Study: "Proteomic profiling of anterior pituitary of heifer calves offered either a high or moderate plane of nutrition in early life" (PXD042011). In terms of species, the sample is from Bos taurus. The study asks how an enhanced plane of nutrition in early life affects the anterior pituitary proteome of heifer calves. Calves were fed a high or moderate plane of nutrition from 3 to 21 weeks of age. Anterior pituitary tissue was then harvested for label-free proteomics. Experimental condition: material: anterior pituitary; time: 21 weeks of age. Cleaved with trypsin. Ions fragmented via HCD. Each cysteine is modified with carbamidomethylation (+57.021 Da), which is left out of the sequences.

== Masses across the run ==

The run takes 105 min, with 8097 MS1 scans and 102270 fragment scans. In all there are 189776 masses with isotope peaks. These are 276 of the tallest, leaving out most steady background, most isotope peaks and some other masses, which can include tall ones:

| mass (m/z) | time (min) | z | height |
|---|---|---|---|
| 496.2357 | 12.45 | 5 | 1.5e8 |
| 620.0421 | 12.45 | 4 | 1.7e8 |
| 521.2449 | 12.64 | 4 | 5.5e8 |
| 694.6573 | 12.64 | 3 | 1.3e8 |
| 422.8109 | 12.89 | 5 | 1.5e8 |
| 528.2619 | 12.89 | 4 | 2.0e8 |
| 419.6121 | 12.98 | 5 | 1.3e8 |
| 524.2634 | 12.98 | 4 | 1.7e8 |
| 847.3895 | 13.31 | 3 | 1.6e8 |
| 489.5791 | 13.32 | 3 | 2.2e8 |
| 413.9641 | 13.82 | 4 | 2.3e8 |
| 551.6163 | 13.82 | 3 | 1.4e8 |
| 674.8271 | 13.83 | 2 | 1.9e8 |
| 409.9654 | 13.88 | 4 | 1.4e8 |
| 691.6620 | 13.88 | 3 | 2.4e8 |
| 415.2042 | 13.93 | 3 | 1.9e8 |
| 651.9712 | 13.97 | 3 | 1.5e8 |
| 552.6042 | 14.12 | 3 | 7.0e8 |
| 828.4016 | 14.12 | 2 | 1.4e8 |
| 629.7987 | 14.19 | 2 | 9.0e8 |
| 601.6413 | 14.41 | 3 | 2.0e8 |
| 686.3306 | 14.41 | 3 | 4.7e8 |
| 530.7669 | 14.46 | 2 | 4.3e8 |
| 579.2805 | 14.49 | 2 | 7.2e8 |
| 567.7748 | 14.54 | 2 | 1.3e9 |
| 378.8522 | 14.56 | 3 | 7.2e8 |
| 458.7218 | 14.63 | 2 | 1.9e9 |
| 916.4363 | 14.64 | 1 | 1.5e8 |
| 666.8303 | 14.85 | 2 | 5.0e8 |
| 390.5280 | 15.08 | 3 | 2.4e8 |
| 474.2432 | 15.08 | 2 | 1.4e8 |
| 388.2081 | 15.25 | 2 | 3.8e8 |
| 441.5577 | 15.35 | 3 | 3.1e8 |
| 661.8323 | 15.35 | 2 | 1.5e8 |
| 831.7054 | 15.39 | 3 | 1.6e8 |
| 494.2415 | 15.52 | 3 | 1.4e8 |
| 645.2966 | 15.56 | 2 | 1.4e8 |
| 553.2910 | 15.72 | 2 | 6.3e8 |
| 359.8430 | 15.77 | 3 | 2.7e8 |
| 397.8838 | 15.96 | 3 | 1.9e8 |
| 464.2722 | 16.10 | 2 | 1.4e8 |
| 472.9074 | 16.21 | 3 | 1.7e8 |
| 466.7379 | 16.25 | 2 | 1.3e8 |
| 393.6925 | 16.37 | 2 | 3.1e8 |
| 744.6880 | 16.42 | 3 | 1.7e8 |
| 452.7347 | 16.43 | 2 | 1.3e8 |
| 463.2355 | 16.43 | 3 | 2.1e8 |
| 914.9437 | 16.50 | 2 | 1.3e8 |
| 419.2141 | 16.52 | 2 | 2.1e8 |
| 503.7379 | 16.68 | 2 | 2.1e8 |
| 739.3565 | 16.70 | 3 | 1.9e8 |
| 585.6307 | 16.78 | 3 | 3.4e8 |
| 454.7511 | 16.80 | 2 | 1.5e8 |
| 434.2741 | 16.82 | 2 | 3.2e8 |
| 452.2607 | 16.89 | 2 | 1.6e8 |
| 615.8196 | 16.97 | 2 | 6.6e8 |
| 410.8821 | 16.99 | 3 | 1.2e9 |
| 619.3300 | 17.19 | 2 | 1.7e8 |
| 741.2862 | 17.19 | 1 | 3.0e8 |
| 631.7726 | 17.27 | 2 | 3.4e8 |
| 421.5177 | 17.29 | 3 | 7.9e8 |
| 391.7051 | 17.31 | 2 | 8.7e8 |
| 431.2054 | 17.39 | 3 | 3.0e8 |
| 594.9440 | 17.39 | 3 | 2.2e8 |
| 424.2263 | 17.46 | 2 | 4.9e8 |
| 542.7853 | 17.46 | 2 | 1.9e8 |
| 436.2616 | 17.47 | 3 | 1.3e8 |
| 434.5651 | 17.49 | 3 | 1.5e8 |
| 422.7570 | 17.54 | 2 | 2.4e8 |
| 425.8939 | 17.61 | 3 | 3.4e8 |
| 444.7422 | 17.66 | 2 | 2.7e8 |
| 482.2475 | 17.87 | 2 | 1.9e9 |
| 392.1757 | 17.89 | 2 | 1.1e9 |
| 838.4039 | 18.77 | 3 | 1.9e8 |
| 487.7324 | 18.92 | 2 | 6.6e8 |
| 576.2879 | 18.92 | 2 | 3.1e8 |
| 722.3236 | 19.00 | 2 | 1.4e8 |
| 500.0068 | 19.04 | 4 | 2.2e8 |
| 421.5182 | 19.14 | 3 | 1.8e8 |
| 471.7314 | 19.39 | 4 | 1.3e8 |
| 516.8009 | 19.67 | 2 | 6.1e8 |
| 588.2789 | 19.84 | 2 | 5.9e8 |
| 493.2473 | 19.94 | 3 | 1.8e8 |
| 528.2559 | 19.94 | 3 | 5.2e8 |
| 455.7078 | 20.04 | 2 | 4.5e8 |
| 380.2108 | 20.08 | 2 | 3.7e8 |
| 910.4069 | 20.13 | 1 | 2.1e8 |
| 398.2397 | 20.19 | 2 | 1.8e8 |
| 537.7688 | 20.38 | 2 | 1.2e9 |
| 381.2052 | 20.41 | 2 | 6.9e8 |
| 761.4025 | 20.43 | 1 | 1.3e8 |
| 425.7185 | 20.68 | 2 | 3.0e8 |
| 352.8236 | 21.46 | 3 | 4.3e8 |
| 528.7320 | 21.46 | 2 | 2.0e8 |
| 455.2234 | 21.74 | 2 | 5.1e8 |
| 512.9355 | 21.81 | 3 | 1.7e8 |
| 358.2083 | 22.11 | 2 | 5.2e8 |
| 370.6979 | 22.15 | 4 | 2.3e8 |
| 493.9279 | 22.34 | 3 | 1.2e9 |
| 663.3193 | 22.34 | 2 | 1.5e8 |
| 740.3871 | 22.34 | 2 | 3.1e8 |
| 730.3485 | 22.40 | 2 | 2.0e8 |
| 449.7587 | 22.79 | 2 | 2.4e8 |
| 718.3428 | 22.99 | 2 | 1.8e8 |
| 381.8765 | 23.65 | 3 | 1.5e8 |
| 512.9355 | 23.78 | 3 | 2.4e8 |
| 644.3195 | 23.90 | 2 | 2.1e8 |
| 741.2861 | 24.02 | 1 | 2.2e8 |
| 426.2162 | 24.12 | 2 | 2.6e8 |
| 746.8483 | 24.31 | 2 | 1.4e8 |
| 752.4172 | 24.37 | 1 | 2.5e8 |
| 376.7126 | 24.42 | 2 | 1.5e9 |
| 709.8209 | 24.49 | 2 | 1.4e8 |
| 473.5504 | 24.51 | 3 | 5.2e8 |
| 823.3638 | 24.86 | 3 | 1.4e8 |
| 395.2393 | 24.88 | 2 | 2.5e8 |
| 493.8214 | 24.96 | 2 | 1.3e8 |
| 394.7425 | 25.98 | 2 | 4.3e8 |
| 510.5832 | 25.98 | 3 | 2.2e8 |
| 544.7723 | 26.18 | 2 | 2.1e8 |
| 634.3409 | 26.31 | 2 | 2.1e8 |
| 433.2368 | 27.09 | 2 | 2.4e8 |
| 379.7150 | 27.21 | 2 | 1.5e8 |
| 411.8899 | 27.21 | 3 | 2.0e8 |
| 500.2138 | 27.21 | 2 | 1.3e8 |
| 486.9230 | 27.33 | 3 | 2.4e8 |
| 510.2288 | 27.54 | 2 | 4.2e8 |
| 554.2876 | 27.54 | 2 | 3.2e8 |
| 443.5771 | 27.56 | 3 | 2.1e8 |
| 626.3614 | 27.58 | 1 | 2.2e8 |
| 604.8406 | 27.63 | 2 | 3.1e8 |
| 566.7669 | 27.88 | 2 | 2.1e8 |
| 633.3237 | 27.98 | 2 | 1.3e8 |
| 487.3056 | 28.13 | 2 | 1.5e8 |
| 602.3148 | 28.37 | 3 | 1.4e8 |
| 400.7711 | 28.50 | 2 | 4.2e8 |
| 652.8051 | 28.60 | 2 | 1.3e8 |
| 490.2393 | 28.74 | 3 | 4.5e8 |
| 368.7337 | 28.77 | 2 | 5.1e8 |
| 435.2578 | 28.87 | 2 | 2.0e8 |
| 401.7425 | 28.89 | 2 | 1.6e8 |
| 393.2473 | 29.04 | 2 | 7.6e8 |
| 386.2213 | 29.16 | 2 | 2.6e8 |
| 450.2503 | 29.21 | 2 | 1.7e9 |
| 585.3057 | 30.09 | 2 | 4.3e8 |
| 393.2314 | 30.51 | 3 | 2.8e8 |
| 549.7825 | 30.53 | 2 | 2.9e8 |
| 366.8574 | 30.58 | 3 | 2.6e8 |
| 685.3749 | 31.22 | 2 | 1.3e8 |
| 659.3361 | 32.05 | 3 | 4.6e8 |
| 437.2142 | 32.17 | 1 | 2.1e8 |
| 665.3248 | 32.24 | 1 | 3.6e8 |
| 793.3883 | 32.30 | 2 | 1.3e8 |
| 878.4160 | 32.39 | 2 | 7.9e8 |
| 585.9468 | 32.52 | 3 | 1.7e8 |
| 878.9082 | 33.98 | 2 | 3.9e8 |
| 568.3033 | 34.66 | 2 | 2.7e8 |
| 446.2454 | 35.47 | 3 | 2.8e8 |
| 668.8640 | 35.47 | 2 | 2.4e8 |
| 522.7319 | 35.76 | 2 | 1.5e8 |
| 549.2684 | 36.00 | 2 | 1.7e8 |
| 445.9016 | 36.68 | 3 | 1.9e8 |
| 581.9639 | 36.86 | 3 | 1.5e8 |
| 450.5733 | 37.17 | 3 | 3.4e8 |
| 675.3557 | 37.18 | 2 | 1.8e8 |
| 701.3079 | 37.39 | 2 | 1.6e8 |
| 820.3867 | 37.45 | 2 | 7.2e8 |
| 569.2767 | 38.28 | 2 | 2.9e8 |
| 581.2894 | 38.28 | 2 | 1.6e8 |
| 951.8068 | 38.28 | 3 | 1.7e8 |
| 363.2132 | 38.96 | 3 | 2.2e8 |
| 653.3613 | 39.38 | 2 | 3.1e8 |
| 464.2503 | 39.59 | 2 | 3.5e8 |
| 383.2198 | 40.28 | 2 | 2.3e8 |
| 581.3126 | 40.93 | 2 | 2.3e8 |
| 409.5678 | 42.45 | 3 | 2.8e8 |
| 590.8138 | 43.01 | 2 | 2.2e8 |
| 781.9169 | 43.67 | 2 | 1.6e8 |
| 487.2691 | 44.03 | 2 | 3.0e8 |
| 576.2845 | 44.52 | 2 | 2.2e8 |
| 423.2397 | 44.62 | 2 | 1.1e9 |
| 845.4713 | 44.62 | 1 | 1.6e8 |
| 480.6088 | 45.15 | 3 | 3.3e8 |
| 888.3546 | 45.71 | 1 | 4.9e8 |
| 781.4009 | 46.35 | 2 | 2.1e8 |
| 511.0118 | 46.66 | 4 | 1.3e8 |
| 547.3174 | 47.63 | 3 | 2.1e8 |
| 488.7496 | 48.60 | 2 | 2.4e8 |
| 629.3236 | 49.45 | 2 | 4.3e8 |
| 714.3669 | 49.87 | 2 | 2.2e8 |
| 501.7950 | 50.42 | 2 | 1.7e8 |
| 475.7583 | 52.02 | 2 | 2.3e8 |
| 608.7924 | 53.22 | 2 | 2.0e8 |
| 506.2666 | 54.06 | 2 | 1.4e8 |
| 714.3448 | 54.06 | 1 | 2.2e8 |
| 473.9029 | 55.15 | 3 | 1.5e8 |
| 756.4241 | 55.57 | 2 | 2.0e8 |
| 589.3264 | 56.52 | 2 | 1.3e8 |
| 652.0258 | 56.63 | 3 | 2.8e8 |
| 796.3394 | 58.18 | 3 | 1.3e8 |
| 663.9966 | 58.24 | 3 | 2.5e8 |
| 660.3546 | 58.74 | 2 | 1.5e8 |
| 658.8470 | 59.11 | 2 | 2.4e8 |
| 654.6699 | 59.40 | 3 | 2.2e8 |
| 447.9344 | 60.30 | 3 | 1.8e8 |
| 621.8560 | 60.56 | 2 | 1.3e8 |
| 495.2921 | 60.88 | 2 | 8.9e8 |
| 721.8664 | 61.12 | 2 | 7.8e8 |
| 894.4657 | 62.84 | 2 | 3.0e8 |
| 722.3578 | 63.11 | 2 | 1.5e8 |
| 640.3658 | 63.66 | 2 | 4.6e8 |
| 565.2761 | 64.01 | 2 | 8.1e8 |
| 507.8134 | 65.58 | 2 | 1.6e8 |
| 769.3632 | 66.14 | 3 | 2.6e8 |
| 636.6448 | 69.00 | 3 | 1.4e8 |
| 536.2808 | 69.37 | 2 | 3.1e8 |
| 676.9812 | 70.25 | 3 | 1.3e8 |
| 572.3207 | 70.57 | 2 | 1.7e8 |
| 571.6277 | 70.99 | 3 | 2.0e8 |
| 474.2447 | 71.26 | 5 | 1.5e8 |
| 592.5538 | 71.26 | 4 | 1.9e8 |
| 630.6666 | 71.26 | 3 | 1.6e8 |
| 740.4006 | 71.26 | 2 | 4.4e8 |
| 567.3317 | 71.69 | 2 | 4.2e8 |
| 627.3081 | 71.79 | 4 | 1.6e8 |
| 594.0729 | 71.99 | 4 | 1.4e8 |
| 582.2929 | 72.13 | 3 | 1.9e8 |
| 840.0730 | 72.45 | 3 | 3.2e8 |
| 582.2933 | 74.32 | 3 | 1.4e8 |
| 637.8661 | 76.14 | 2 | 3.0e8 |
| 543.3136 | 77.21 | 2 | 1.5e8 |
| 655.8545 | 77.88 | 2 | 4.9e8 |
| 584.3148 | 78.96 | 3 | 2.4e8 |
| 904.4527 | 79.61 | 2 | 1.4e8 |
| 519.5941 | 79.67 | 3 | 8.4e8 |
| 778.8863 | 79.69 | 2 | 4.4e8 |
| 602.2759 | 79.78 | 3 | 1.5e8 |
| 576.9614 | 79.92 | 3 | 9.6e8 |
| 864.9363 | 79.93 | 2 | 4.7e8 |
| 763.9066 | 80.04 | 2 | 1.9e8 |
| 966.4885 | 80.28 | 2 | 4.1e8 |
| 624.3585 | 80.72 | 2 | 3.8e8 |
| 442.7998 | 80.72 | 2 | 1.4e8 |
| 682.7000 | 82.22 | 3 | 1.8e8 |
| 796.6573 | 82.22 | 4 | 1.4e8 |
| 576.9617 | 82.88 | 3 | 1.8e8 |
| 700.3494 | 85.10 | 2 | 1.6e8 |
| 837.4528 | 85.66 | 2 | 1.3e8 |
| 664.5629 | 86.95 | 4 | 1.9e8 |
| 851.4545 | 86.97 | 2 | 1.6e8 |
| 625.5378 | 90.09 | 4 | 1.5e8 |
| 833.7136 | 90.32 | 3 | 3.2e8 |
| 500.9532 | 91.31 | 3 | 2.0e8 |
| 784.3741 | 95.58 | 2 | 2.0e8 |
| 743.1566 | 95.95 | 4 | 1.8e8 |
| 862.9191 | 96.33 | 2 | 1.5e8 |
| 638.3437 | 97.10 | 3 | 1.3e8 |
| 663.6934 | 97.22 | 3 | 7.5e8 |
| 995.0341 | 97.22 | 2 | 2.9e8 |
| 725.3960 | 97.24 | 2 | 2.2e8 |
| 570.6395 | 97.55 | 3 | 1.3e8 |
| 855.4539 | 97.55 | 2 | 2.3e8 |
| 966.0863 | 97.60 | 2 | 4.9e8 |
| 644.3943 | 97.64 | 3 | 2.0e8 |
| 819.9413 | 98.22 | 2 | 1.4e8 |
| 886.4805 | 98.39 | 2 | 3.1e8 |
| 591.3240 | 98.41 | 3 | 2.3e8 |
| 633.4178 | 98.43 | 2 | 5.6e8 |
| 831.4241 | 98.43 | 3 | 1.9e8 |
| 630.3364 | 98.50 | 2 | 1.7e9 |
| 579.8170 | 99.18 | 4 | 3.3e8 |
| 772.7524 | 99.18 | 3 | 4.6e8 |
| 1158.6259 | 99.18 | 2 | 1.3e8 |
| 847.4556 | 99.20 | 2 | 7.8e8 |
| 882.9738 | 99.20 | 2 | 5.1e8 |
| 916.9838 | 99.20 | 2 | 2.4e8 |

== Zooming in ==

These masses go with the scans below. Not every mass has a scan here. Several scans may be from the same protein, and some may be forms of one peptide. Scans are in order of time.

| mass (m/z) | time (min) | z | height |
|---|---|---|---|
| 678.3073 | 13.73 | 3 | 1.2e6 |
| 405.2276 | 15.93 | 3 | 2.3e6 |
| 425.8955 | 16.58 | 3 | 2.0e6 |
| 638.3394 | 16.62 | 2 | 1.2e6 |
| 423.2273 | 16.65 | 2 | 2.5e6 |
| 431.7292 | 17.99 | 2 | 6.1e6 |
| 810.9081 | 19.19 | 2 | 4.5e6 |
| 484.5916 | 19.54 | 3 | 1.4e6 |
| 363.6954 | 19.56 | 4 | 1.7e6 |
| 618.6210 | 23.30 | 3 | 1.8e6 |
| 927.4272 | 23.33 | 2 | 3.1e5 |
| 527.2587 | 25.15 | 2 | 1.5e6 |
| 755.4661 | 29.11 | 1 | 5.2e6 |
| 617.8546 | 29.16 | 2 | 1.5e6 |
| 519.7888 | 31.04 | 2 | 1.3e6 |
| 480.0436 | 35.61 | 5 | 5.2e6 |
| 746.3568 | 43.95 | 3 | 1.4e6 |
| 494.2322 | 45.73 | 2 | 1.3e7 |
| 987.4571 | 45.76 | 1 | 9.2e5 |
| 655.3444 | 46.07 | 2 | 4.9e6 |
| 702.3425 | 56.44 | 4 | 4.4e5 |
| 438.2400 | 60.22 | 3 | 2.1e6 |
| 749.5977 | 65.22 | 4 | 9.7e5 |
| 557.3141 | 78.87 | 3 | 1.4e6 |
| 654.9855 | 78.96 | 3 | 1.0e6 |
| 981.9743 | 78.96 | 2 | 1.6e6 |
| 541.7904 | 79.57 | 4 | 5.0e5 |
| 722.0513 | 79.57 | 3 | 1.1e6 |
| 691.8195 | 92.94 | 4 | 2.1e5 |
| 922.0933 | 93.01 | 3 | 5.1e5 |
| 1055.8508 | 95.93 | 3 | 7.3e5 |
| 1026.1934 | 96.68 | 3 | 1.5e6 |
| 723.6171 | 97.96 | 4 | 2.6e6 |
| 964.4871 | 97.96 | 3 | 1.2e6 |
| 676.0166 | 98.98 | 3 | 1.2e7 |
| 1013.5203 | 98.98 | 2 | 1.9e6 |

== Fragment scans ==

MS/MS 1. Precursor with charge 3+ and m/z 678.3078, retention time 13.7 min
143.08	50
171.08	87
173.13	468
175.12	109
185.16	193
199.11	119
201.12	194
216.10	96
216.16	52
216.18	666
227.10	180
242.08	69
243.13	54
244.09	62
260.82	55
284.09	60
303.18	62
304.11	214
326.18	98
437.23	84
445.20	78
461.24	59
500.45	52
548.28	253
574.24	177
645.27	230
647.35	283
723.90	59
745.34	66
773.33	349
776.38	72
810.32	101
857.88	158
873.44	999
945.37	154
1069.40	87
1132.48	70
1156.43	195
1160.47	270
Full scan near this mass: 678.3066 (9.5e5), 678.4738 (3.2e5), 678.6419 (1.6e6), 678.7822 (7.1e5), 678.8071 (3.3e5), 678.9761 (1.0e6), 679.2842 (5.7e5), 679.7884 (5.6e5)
Marked peaks:
y1+: 175.12
internal-PE-CO: 199.11
internal-SQ: 216.10
internal-PE: 227.10
internal-QN[+0.9840]: 244.09
y2+: 303.18
y8++: 437.23
b3+: 445.20
y4+: 461.24
y5+: 548.28
b4+: 574.24
b5+: 645.27
y6+: 647.35
a6+: 745.34
b6+: 773.33
y7+: 776.38
y8+: 873.44
b8+: 945.37
a10+: 1132.48
b10+: 1160.47
Potential peptides: {"RCQEAQN[+0.9840]GSQPEVSASQR": "strong"}
Protein: Protein SGT1 homolog (SUGT1, Q2KIK0)

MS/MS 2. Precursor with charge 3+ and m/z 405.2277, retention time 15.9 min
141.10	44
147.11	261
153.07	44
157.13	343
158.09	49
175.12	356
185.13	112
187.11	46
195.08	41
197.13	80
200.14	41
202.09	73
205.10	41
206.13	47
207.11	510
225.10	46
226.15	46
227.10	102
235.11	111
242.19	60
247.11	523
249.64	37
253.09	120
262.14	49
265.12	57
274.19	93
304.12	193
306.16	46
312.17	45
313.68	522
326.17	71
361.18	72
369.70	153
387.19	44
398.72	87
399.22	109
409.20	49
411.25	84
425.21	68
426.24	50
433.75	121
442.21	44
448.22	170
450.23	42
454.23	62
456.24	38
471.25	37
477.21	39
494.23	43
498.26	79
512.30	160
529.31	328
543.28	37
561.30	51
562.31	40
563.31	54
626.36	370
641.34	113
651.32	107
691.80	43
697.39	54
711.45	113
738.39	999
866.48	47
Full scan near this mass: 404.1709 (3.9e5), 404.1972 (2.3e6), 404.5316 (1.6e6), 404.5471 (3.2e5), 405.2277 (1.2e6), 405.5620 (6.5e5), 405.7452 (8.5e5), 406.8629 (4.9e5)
Marked peaks:
y1-NH3+: 158.09
y1+: 175.12
y3++: 206.13
a2+: 207.11
b2+: 235.11
y2+: 274.19
y5-H2O++: 312.17
y6-NH3++: 361.18
y6++: 369.70
y3+: 411.25
y7++: 433.75
internal-KPET: 456.24
y4+: 512.30
y5+: 641.34
y6+: 738.39
y7+: 866.48
Potential peptides: {"YAIKPETHVR": "very strong"}
Protein: NBAS subunit of NRZ tethering complex (NBAS, A0A3Q1MF39)

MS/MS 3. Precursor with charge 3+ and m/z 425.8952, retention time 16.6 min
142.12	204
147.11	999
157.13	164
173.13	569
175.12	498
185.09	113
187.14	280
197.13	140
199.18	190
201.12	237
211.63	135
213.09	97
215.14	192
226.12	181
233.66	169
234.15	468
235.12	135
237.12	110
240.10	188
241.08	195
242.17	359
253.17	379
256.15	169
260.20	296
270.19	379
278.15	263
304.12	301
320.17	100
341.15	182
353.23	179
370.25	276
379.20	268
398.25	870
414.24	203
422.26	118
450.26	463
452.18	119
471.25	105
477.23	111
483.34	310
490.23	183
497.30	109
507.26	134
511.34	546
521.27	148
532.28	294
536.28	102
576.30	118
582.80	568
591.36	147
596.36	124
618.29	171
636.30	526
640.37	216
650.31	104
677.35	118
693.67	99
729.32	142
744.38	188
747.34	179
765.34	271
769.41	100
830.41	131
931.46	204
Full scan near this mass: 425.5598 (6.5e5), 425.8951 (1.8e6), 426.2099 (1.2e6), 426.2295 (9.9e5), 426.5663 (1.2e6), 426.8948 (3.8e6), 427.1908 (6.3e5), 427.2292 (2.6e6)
Marked peaks:
y1+: 147.11
b2-NH3+: 253.17
b2+: 270.19
y2+: 278.15
a3+: 370.25
y3+: 379.20
b3+: 398.25
y4-NH3+: 490.23
y4+: 507.26
y5-H2O+: 618.29
y5+: 636.30
b5+: 640.37
y6-H2O+: 747.34
y6+: 765.34
b6+: 769.41
Potential peptides: {"LRQIEEQTMK": "very strong"}
Protein: Radixin (RDX, Q32LP2)

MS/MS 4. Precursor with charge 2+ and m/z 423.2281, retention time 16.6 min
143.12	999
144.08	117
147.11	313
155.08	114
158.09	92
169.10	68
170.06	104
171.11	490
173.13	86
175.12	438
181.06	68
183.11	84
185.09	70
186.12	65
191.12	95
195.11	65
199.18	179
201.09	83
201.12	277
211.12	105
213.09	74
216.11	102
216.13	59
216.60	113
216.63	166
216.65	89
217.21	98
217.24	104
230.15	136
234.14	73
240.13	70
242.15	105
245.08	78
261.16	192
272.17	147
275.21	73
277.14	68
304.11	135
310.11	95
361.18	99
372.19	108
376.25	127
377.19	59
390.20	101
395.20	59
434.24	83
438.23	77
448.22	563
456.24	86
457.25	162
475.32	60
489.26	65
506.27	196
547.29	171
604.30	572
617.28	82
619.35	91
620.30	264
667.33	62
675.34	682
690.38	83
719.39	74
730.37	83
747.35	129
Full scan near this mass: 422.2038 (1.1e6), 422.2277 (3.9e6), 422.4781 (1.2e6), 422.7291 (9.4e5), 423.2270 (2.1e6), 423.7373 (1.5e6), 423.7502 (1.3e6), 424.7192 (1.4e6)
Marked peaks:
a2+: 143.12
y1-NH3+: 158.09
b2+: 171.11
y1+: 175.12
b3+: 242.15
y3+: 361.18
y4+: 448.22
y5+: 547.29
y6+: 604.30
y7+: 675.34
Potential peptides: {"GLAGVSGER": "very strong"}
Protein: CCA tRNA nucleotidyltransferase 1, mitochondrial (TRNT1, A0A3Q1MPE4)

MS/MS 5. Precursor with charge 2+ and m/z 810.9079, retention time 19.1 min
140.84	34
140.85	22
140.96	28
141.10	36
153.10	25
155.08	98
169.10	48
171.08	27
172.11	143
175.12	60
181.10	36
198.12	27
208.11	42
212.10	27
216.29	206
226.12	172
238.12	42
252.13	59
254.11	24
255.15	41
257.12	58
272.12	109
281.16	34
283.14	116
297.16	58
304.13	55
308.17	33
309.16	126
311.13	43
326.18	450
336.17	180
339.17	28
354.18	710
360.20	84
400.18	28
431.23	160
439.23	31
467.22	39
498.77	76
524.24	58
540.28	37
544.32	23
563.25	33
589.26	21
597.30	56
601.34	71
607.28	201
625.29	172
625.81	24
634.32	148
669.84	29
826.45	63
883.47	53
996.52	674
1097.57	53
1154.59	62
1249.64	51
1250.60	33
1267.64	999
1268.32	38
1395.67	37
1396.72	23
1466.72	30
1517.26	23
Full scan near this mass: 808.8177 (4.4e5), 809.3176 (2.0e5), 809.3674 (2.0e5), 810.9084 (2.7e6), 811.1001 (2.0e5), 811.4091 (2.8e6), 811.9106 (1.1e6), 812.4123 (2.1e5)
Marked peaks: nothing assigned
Potential peptides: no reliable match

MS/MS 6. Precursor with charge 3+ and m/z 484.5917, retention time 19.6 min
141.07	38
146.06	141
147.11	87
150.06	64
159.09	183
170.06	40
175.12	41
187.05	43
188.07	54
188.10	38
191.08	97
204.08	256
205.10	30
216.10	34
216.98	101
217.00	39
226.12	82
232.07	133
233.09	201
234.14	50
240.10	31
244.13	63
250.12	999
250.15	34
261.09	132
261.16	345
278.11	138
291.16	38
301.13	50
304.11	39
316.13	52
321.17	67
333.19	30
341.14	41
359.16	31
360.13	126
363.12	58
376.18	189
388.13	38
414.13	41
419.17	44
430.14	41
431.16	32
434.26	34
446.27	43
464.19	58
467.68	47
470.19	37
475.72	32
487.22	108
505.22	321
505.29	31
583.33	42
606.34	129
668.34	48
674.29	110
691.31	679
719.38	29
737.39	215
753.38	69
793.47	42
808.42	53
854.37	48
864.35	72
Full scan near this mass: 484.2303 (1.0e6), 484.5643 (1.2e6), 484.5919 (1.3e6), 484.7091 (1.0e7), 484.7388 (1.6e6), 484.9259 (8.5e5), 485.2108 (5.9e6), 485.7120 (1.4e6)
Marked peaks:
y1+: 147.11
y2+: 234.14
y3+: 321.17
y4+: 434.26
y9-H2O++: 475.72
y5+: 505.29
y6+: 606.34
y7-H2O+: 719.38
y7+: 737.39
y8+: 808.42
Potential peptides: {"LLEKCAMTALSSK": "strong"}
Protein: T-complex protein 1 subunit eta (CCT7, Q2NKZ1)
Looks chimeric with: NYWEDNK/2 at m/z 484.71, with y2+ 261.16, b2+ 278.11, y3+ 376.18, b3+ 464.19, y4+ 505.22, y5+ 691.31, y6+ 854.37

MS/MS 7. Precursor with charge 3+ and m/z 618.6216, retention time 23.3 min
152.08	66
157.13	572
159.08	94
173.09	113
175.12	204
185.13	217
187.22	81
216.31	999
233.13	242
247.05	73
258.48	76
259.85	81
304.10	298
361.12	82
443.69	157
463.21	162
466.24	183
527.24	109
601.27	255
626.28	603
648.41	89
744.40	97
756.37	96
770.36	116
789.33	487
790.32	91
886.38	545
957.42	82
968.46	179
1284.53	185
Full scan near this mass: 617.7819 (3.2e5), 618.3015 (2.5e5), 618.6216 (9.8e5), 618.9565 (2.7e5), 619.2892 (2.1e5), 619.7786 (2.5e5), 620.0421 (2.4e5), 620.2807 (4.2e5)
Marked peaks:
a2+: 157.13
y1+: 175.12
b2+: 185.13
y6++: 443.69
y3+: 463.21
y4+: 626.28
y5+: 789.33
y6+: 886.38
y7+: 957.42
b9+: 968.46
y10+: 1284.53
Potential peptides: {"ALEQKPDDAPYYCQR": "very strong"}
Protein: Protein SGT1 homolog (SUGT1, Q2KIK0)

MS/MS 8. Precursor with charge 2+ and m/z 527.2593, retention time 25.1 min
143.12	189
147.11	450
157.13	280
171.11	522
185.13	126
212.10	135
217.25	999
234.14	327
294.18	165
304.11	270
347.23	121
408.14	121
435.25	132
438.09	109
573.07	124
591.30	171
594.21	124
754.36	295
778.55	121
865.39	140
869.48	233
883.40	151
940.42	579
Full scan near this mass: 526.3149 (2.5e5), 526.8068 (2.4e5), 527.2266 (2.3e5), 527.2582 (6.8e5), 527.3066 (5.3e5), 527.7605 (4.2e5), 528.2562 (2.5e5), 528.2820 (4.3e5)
Marked peaks:
a2+: 143.12
y1+: 147.11
b2+: 171.11
y2+: 234.14
y3+: 347.23
internal-YED: 408.14
y5+: 591.30
y6+: 754.36
y7-H2O+: 865.39
y7+: 883.40
y8+: 940.42
Potential peptides: {"LGEYEDISK": "very strong"}
Protein: Tubulin-folding cofactor B (TBCB, Q5E951)

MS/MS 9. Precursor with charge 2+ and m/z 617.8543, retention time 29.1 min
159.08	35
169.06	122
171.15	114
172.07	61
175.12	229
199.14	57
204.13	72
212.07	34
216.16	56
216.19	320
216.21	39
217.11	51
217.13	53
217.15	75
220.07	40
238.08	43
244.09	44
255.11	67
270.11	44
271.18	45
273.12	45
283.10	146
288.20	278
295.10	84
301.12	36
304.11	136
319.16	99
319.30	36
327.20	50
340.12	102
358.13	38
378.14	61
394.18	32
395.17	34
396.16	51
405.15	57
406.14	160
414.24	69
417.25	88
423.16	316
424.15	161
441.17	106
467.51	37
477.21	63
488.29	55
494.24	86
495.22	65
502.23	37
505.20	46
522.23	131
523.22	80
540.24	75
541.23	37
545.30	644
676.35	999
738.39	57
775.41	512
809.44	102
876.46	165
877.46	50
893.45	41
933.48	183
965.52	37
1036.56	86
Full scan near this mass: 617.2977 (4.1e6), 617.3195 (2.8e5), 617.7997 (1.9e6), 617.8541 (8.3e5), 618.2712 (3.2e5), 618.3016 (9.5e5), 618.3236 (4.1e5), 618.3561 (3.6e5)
Marked peaks:
y1+: 175.12
y2-NH3+: 271.18
y2+: 288.20
y7-NH3++: 414.24
y3+: 417.25
y4+: 488.29
Potential peptides: {"RSFRSLAELR": "moderate"}
Protein: Ubiquitin carboxyl-terminal hydrolase MINDY-3 (MINDY3, Q0IIH8), if the peptide is right

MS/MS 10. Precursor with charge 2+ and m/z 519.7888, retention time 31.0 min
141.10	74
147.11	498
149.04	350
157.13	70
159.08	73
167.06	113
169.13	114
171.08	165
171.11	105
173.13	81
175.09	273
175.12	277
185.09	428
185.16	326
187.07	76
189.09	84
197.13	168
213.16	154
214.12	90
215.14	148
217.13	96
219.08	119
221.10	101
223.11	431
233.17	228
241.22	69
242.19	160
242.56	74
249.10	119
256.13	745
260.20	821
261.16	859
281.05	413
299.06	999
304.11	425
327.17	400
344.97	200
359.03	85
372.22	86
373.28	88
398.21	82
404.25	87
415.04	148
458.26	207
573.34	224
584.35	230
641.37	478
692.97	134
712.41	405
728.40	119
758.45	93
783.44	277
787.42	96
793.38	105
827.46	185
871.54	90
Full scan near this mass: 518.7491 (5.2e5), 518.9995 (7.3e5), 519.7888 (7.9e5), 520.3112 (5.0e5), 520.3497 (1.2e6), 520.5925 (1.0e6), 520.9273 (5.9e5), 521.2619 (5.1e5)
Marked peaks:
y1+: 175.12
b2+: 185.09
internal-AAA: 214.12
b3+: 256.13
b4+: 327.17
b5+: 398.21
y6+: 584.35
y7+: 641.37
y8+: 712.41
y9+: 783.44
Potential peptides: {"[+42.0106]-AAAAAGPVAAAR": "very strong"}
Protein: a variant or close relative of Protein SGT1 homolog (SUGT1, Q2KIK0)

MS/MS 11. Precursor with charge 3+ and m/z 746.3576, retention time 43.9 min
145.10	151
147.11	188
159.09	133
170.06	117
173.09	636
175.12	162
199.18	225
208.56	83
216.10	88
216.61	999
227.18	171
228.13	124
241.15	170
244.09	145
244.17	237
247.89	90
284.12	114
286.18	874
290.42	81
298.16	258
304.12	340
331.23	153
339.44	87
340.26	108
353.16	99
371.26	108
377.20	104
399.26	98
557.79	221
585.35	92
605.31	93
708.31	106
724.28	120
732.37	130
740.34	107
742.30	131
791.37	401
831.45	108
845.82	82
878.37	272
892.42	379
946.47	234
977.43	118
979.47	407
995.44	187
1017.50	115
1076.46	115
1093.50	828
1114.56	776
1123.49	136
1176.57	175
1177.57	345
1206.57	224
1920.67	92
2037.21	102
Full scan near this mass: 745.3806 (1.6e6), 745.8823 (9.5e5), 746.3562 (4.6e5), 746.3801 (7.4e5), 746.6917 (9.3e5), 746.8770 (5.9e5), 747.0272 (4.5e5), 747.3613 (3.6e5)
Marked peaks:
y1+: 147.11
internal-PAD: 284.12
y10++: 557.79
b7-H2O+: 724.28
y6+: 732.37
precursor-H2O+++: 740.34
b7+: 742.30
y7+: 831.45
b9-H2O+: 878.37
y8+: 946.47
b10-H2O+: 977.43
b10+: 995.44
y9+: 1017.50
y10+: 1114.56
b11+: 1123.49
Potential peptides: {"ETGTEHSPGVQPADVEEVVEK": "strong"}
Protein: Mth938 domain-containing protein (AAMDC, Q32PA8)
Looks chimeric with: TALINSTGEEVAMR/2 at m/z 746.38, with b2+ 173.09, y1+ 175.12, b3+ 286.18, b4+ 399.26, y5+ 605.31, y7+ 791.37, y8+ 892.42, y10+ 1093.50, y11+ 1206.57

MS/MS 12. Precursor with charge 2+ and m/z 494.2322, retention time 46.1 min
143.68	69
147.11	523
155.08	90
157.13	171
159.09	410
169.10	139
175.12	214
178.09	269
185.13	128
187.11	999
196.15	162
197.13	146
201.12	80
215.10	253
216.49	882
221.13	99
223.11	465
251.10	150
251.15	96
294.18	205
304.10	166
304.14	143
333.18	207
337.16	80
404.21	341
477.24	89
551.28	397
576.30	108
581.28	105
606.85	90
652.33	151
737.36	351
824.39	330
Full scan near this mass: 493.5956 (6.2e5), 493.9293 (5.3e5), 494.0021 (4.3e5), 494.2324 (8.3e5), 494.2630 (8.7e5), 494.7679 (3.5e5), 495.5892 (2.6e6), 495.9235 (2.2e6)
Marked peaks:
y1+: 147.11
immonium W: 159.09
a2+: 223.11
b2+: 251.10
y3+: 333.18
y4+: 404.21
y5+: 551.28
y6+: 737.36
y7+: 824.39
Potential peptides: {"YSWFAGEK": "very strong"}
Protein: Glutathione S-transferase (GSTM3, Q2KIV8)

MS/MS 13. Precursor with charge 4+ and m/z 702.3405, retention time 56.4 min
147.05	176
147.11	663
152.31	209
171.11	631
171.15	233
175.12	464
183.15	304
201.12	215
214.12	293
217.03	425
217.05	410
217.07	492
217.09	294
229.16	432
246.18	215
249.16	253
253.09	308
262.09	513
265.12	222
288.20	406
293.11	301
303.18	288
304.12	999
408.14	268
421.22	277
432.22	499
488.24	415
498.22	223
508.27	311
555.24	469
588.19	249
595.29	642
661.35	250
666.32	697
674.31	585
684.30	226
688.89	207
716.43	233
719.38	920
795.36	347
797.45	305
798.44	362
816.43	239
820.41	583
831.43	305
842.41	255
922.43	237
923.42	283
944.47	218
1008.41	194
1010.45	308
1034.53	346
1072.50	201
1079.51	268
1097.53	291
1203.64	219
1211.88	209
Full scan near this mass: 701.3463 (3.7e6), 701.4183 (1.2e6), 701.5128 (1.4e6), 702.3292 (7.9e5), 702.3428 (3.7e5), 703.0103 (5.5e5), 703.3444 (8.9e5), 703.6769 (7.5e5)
Marked peaks:
b2+: 171.11
y1+: 175.12
y2+: 303.18
internal-YED: 408.14
y3+: 432.22
y4+: 595.29
y5+: 666.32
y6+: 795.36
b14++: 842.41
y7+: 923.42
y8+: 1010.45
b19-H2O++: 1097.53
Potential peptides: {"LGEYEDISKVEKYEISQEAYEQR": "strong"}
Protein: Tubulin-folding cofactor B (TBCB, Q5E951)

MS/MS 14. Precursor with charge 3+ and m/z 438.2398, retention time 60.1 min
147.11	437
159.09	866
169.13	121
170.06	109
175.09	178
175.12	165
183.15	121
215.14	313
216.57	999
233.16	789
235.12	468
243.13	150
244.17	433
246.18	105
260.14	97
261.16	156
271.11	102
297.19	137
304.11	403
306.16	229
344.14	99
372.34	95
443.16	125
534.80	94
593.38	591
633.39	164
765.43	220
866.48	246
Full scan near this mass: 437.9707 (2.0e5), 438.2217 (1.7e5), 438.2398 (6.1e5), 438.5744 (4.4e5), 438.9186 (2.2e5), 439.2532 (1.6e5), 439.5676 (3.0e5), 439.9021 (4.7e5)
Marked peaks:
y1+: 147.11
immonium W: 159.09
a2+: 233.16
internal-PH: 235.12
y2+: 246.18
b2+: 261.16
y5++: 297.19
y5+: 593.38
y7+: 765.43
y8+: 866.48
Potential peptides: {"LFWTGDPHLVK": "very strong"}
Protein: NBAS subunit of NRZ tethering complex (NBAS, A0A3Q1MF39)

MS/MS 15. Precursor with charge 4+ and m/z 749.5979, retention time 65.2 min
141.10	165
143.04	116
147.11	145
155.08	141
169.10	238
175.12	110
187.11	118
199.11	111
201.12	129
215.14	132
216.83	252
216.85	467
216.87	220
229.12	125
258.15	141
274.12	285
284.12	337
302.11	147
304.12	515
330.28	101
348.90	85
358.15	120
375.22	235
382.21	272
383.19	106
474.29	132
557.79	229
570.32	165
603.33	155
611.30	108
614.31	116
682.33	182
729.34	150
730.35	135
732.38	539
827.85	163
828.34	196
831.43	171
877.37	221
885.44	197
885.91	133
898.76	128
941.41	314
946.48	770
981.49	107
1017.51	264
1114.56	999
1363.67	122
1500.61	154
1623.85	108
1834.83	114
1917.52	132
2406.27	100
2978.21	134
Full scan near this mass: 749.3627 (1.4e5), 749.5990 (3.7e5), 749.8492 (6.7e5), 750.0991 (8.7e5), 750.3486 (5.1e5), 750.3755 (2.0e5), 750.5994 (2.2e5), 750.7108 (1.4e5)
Against scan 11, this peptide measures about 758.31 Da heavier. Recurring here: that scan's y1+, y6+, y7+, y8+, y9+, y10+ and y10++. Shifted by that mass: scan 11's b7+ to 1500.61 (b12+ here).
Marked peaks:
internal-PA-CO: 141.10
y1+: 147.11
internal-PG: 155.08
internal-PA: 169.10
internal-VE-CO: 201.12
internal-VE: 229.12
y2-H2O+: 258.15
a2+: 274.12
internal-PAD: 284.12
b2+: 302.11
y3+: 375.22
internal-PGVQ: 382.21
internal-PADV: 383.19
y4+: 474.29
y10++: 557.79
y5+: 603.33
y6+: 732.38
b14++: 827.85
y7+: 831.43
b15++: 877.37
y24+++: 898.76
b16++: 941.41
y8+: 946.48
y9+: 1017.51
y10+: 1114.56
b12+: 1500.61
Potential peptides: {"DWDWRETGTEHSPGVQPADVEEVVEK": "very strong"}
Protein: Mth938 domain-containing protein (AAMDC, Q32PA8)

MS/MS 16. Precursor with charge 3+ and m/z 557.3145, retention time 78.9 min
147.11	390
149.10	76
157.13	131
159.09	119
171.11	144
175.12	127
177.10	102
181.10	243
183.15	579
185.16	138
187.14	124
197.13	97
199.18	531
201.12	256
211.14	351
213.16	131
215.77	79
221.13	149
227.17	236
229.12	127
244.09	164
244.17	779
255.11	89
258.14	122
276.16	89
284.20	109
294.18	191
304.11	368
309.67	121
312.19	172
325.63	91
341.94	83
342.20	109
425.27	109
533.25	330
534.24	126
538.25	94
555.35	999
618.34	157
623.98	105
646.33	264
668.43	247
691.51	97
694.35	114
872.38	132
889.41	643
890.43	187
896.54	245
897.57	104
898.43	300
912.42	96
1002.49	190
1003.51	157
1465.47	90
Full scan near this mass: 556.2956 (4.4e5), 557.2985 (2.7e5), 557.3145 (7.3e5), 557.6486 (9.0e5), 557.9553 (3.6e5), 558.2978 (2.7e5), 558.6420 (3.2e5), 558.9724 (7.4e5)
Marked peaks:
y1+: 147.11
y2+: 244.17
internal-LPT-H2O: 294.18
internal-LPT: 312.19
internal-DLL: 342.20
b4+: 533.25
y5+: 555.35
a5+: 618.34
b5+: 646.33
y6+: 668.43
b7-NH3+: 872.38
b7+: 889.41
y8+: 896.54
Potential peptides: {"FRDNLQDLLPTLPK": "very strong"}
Protein: SEC14-like 4 (S. cerevisiae) (SEC14L4, Q0P5D4)

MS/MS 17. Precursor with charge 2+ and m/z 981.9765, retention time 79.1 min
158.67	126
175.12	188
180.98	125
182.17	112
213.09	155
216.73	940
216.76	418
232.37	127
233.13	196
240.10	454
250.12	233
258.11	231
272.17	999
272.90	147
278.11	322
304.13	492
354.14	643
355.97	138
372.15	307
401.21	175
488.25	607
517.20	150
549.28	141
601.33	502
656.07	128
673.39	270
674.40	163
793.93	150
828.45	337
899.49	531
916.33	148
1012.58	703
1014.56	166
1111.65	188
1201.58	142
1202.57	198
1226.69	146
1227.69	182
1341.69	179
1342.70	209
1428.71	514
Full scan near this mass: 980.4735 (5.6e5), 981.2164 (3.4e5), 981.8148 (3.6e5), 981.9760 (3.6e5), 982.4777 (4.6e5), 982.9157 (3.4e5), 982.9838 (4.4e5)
Marked peaks:
y1+: 175.12
b2-H2O+: 240.10
internal-NY-CO: 250.12
b2+: 258.11
y2+: 272.17
internal-NY: 278.11
b3-H2O+: 354.14
b3+: 372.15
y3+: 401.21
y4+: 488.25
b4-H2O+: 517.20
y5+: 601.33
y7+: 828.45
y8+: 899.49
y9+: 1012.58
y10+: 1111.65
y11+: 1226.69
y11+ isotope: 1227.69
y12+: 1341.69
y12+ isotope: 1342.70
y13+: 1428.71
Potential peptides: {"EQNYSDDVLANIISEPR": "very strong"}
Protein: Amyloid-beta A4 protein (APP, A0A3Q1LUG2)

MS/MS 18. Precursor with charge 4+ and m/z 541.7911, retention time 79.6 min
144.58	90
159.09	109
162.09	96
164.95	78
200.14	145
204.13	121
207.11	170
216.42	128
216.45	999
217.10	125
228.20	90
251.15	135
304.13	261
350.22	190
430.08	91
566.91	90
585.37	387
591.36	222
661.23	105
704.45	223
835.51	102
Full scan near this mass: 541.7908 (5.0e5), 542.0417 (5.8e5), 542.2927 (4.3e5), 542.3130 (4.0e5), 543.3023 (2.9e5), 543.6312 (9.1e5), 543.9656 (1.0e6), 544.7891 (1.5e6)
Marked peaks:
y2+: 204.13
b2+: 251.15
b3+: 350.22
b5+: 591.36
b6+: 704.45
Potential peptides: {"IHVLQILGQSFHLTEEDGK": "strong"}
Protein: NBAS subunit of NRZ tethering complex (NBAS, A0A3Q1MF39)

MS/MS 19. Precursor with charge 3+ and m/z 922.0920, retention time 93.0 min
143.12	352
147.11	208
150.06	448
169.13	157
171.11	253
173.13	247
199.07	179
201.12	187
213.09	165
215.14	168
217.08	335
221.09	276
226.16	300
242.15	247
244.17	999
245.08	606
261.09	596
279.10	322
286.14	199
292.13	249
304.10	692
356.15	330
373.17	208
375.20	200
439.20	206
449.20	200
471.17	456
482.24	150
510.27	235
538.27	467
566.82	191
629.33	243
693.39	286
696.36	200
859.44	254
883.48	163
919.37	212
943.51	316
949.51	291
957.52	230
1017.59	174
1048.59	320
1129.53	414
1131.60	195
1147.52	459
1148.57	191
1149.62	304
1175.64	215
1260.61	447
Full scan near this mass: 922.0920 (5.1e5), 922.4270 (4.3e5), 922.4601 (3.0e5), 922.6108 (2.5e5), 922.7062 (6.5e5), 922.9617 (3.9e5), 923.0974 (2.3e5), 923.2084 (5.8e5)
Marked peaks:
y1+: 150.06
b2+: 221.09
y2-H2O+: 261.09
y2+: 279.10
internal-GLD: 286.14
b3+: 292.13
internal-PEE: 356.15
internal-TVGD: 373.17
b4+: 439.20
internal-PEED: 471.17
a5+: 510.27
b5+: 538.27
b9+: 949.51
b10+: 1048.59
b21++: 1129.53
b11+: 1149.62
Potential peptides: {"YGAFVKPSVVTVGDFPEEDYGLDEM": "strong"}
Protein: Tubulin-folding cofactor B (TBCB, Q5E951)

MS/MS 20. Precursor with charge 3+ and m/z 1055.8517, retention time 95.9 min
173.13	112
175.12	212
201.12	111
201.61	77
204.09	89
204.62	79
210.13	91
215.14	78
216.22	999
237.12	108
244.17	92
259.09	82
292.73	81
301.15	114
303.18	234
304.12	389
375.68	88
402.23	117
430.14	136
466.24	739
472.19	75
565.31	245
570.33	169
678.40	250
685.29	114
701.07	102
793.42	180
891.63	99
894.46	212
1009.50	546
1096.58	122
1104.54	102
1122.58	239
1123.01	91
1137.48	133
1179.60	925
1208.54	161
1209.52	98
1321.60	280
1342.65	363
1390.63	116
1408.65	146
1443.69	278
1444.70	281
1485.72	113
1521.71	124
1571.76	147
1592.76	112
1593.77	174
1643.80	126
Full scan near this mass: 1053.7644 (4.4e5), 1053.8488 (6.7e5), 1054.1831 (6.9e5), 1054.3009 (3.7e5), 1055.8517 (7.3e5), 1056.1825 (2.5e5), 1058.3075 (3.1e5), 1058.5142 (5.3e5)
Marked peaks:
internal-LS-CO: 173.13
y1+: 175.12
internal-LS: 201.12
internal-EE: 259.09
y2+: 303.18
y3+: 466.24
y4+: 565.31
y5+: 678.40
y6+: 793.42
y7+: 894.46
y8+: 1009.50
y9+: 1122.58
b9+: 1137.48
y10+: 1179.60
b10+: 1208.54
b11+: 1321.60
y11+: 1342.65
b12-H2O+: 1390.63
b12+: 1408.65
y12+: 1443.69
y12+ isotope: 1444.70
b13+: 1521.71
y13+: 1571.76
b14+: 1592.76
b14+ isotope: 1593.77
Potential peptides: {"KIESEEYEEALSLAQTYGLDTDLVYQR via the M+2 peak": "very strong"}
Protein: NBAS subunit of NRZ tethering complex (NBAS, A0A3Q1MF39)

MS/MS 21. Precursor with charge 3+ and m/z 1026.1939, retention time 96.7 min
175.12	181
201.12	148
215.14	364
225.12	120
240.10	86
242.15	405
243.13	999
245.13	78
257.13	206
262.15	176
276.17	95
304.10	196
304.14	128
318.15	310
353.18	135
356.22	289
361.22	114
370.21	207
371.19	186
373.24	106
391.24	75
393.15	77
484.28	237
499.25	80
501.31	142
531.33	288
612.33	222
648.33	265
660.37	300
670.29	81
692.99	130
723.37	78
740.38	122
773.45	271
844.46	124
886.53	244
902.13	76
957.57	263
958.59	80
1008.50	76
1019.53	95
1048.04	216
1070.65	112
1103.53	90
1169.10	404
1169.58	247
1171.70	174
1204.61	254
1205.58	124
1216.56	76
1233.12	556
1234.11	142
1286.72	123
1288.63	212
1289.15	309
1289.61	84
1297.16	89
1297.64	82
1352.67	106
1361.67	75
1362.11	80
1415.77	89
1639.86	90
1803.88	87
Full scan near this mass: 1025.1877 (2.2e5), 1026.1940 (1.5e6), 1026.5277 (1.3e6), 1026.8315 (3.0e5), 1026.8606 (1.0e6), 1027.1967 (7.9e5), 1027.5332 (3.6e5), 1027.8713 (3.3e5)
Marked peaks:
y1+: 175.12
internal-LS: 201.12
a2+: 215.14
b2-H2O+: 225.12
internal-LQ: 242.15
b2+: 243.13
y2-NH3+: 245.13
internal-QQ: 257.13
y2+: 262.15
internal-ELQ-H2O: 353.18
b3+: 356.22
y3+: 361.22
internal-LQQ: 370.21
internal-ELQ: 371.19
b4+: 484.28
internal-ELQQ: 499.25
y5+: 531.33
b5+: 612.33
y6+: 660.37
b7-NH3+: 723.37
b7+: 740.38
y7+: 773.45
y8+: 886.53
y9+: 957.57
y21++: 1019.53
y22++: 1048.04
y10+: 1070.65
y25++: 1169.10
y11+: 1171.70
y26++: 1204.61
y27++: 1233.12
y12+: 1286.72
y28-NH3++: 1288.63
y28++: 1297.16
y29-NH3++: 1352.67
y13+: 1415.77
y15+: 1639.86
Potential peptides: {"LELQQGAGGQGGGGGGLSHEDTLALLEGLVSR": "very strong"}
Protein: Sad1 and UNC84 domain containing 2 (SUN2, F6PTU3)

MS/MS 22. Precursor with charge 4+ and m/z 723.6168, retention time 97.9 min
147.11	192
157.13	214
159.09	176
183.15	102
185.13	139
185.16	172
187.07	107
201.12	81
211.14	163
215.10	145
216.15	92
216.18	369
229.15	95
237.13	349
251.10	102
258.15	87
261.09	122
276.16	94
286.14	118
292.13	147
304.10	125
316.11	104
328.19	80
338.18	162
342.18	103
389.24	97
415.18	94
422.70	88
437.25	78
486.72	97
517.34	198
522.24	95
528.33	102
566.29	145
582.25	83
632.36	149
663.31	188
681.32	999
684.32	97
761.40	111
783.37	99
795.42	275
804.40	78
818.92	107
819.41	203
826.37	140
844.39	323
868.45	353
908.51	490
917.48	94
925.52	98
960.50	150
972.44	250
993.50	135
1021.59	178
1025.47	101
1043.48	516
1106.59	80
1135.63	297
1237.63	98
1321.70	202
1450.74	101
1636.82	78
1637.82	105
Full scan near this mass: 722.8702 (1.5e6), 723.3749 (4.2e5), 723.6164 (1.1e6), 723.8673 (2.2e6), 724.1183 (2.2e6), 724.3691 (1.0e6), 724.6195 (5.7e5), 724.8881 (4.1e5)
Marked peaks:
y1+: 147.11
internal-AI-CO: 157.13
immonium W: 159.09
internal-AI: 185.13
internal-DA: 187.07
internal-TV: 201.12
internal-VD: 215.10
b2+: 237.13
y2-H2O+: 258.15
y2+: 276.16
internal-VDA: 286.14
internal-YQ: 292.13
internal-DAE: 316.11
internal-IVD: 328.19
b3+: 338.18
y3+: 389.24
internal-VDAE: 415.18
b7++: 422.70
b4+: 437.25
b8++: 486.72
y4+: 517.34
b9++: 522.24
b5+: 566.29
y5+: 632.36
b6-H2O+: 663.31
b6+: 681.32
y12++: 761.40
y6+: 795.42
y13++: 818.92
b7-H2O+: 826.37
b7+: 844.39
y14++: 868.45
y7+: 908.51
y16++: 960.50
b8+: 972.44
y8+: 1021.59
b9-H2O+: 1025.47
b9+: 1043.48
y9+: 1135.63
b11-H2O+: 1237.63
y11+: 1450.74
y13+: 1636.82
y13+ isotope: 1637.82
Potential peptides: {"VHTVEDYQAIVDAEWNILYDKLEK": "very strong"}
Protein: T-complex protein 1 subunit eta (CCT7, Q2NKZ1)

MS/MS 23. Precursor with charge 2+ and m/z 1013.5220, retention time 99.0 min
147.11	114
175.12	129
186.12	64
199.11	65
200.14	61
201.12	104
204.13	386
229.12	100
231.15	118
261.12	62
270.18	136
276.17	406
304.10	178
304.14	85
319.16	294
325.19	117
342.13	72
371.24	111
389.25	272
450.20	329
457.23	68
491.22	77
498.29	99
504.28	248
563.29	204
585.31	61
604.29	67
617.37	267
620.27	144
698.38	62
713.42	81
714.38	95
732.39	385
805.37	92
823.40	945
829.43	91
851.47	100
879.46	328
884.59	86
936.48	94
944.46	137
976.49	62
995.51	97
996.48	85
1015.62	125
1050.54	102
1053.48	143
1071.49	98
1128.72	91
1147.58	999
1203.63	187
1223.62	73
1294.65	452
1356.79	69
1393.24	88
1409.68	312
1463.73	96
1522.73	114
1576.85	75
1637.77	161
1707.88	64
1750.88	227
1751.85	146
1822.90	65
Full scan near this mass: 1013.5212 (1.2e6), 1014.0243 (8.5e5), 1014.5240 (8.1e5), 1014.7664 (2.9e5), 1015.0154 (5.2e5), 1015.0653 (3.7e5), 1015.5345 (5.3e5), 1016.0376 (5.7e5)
Marked peaks:
y1+: 147.11
y2-H2O+: 186.12
internal-LD-CO: 201.12
y2+: 204.13
internal-LD: 229.12
internal-PY: 261.12
b2+: 276.17
y3+: 319.16
internal-PNL: 325.19
b3-H2O+: 371.24
b3+: 389.25
y4+: 450.20
internal-LDLD: 457.23
internal-DLDF: 491.22
b4+: 504.28
y5+: 563.29
b5+: 617.37
internal-PYLMD: 620.27
internal-PNLPYL: 698.38
b6-H2O+: 714.38
b6+: 732.39
y7+: 823.40
a7+: 851.47
b7+: 879.46
y8+: 936.48
y9+: 1050.54
y10+: 1147.58
b10+: 1203.63
y11+: 1294.65
y12+: 1409.68
b13+: 1576.85
y14+: 1637.77
b14+: 1707.88
y15+: 1750.88
b15+: 1822.90
Potential peptides: {"FKLDLDFPNLPYLMDGK": "very strong"}
Protein: Glutathione S-transferase (GSTM3, Q2KIV8)

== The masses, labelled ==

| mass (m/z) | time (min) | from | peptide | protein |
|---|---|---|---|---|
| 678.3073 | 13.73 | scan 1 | RCQEAQN[+0.9840]GSQPEVSASQR | SUGT1 |
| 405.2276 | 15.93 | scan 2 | YAIKPETHVR | NBAS |
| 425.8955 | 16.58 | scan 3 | LRQIEEQTMK | RDX |
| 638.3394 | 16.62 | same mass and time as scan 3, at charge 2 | LRQIEEQTMK | RDX |
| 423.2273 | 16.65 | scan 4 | GLAGVSGER | TRNT1 |
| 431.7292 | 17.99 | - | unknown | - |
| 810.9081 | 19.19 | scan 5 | unknown | - |
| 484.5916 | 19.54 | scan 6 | LLEKCAMTALSSK | CCT7 |
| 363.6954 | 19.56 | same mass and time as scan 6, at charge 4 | LLEKCAMTALSSK | CCT7 |
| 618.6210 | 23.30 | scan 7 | ALEQKPDDAPYYCQR | SUGT1 |
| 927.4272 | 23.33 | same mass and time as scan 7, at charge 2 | ALEQKPDDAPYYCQR | SUGT1 |
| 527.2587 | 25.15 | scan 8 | LGEYEDISK | TBCB |
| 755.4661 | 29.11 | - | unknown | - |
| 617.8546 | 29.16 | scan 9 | RSFRSLAELR (uncertain) | MINDY3, if the peptide is right |
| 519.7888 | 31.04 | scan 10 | [+42.0106]-AAAAAGPVAAAR | a variant or close relative of SUGT1 |
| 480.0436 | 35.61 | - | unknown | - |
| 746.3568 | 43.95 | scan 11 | ETGTEHSPGVQPADVEEVVEK | AAMDC |
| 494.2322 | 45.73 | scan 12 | YSWFAGEK | GSTM3 |
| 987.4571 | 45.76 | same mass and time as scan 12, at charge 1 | YSWFAGEK | GSTM3 |
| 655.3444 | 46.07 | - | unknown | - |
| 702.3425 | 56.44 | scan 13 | LGEYEDISKVEKYEISQEAYEQR | TBCB |
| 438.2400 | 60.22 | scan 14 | LFWTGDPHLVK | NBAS |
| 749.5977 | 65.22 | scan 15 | DWDWRETGTEHSPGVQPADVEEVVEK | AAMDC |
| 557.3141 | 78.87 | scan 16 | FRDNLQDLLPTLPK | SEC14L4 |
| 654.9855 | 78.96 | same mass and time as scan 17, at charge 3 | EQNYSDDVLANIISEPR | APP |
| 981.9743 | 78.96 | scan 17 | EQNYSDDVLANIISEPR | APP |
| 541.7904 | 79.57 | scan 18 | IHVLQILGQSFHLTEEDGK | NBAS |
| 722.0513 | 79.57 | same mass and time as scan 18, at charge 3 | IHVLQILGQSFHLTEEDGK | NBAS |
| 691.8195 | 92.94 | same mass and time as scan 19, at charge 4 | YGAFVKPSVVTVGDFPEEDYGLDEM | TBCB |
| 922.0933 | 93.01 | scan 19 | YGAFVKPSVVTVGDFPEEDYGLDEM | TBCB |
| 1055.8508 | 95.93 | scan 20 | KIESEEYEEALSLAQTYGLDTDLVYQR via the M+2 peak | NBAS |
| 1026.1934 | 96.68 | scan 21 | LELQQGAGGQGGGGGGLSHEDTLALLEGLVSR | SUN2 |
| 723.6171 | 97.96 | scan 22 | VHTVEDYQAIVDAEWNILYDKLEK | CCT7 |
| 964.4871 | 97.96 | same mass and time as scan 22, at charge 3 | VHTVEDYQAIVDAEWNILYDKLEK | CCT7 |
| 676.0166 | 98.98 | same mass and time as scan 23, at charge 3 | FKLDLDFPNLPYLMDGK | GSTM3 |
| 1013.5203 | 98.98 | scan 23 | FKLDLDFPNLPYLMDGK | GSTM3 |

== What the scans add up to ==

- Scans 1, 7 and 10: 3 peptides of Protein SGT1 homolog (SUGT1, Q2KIK0) or of its close relatives.
- Scans 2, 14, 18 and 20: 4 peptides of NBAS subunit of NRZ tethering complex (NBAS, A0A3Q1MF39). These scans cover residues 522-548, 1555-1564, 1632-1642 and 1885-1903 of its 2149 residues.
- Scans 6 and 22: 2 peptides of T-complex protein 1 subunit eta (CCT7, Q2NKZ1). These scans cover residues 154-166 and 257-280 of its 543 residues.
- Scans 8, 13 and 19: 3 peptides of Tubulin-folding cofactor B (TBCB, Q5E951). These scans cover residues 95-117 and 220-244 of its 244 residues.
- Scans 11 and 15: 2 peptides of Mth938 domain-containing protein (AAMDC, Q32PA8). These scans cover residues 35-60 of its 122 residues.
- Scans 12 and 23: 2 peptides of Glutathione S-transferase (GSTM3, Q2KIV8). These scans cover residues 55-71 and 149-156 of its 225 residues.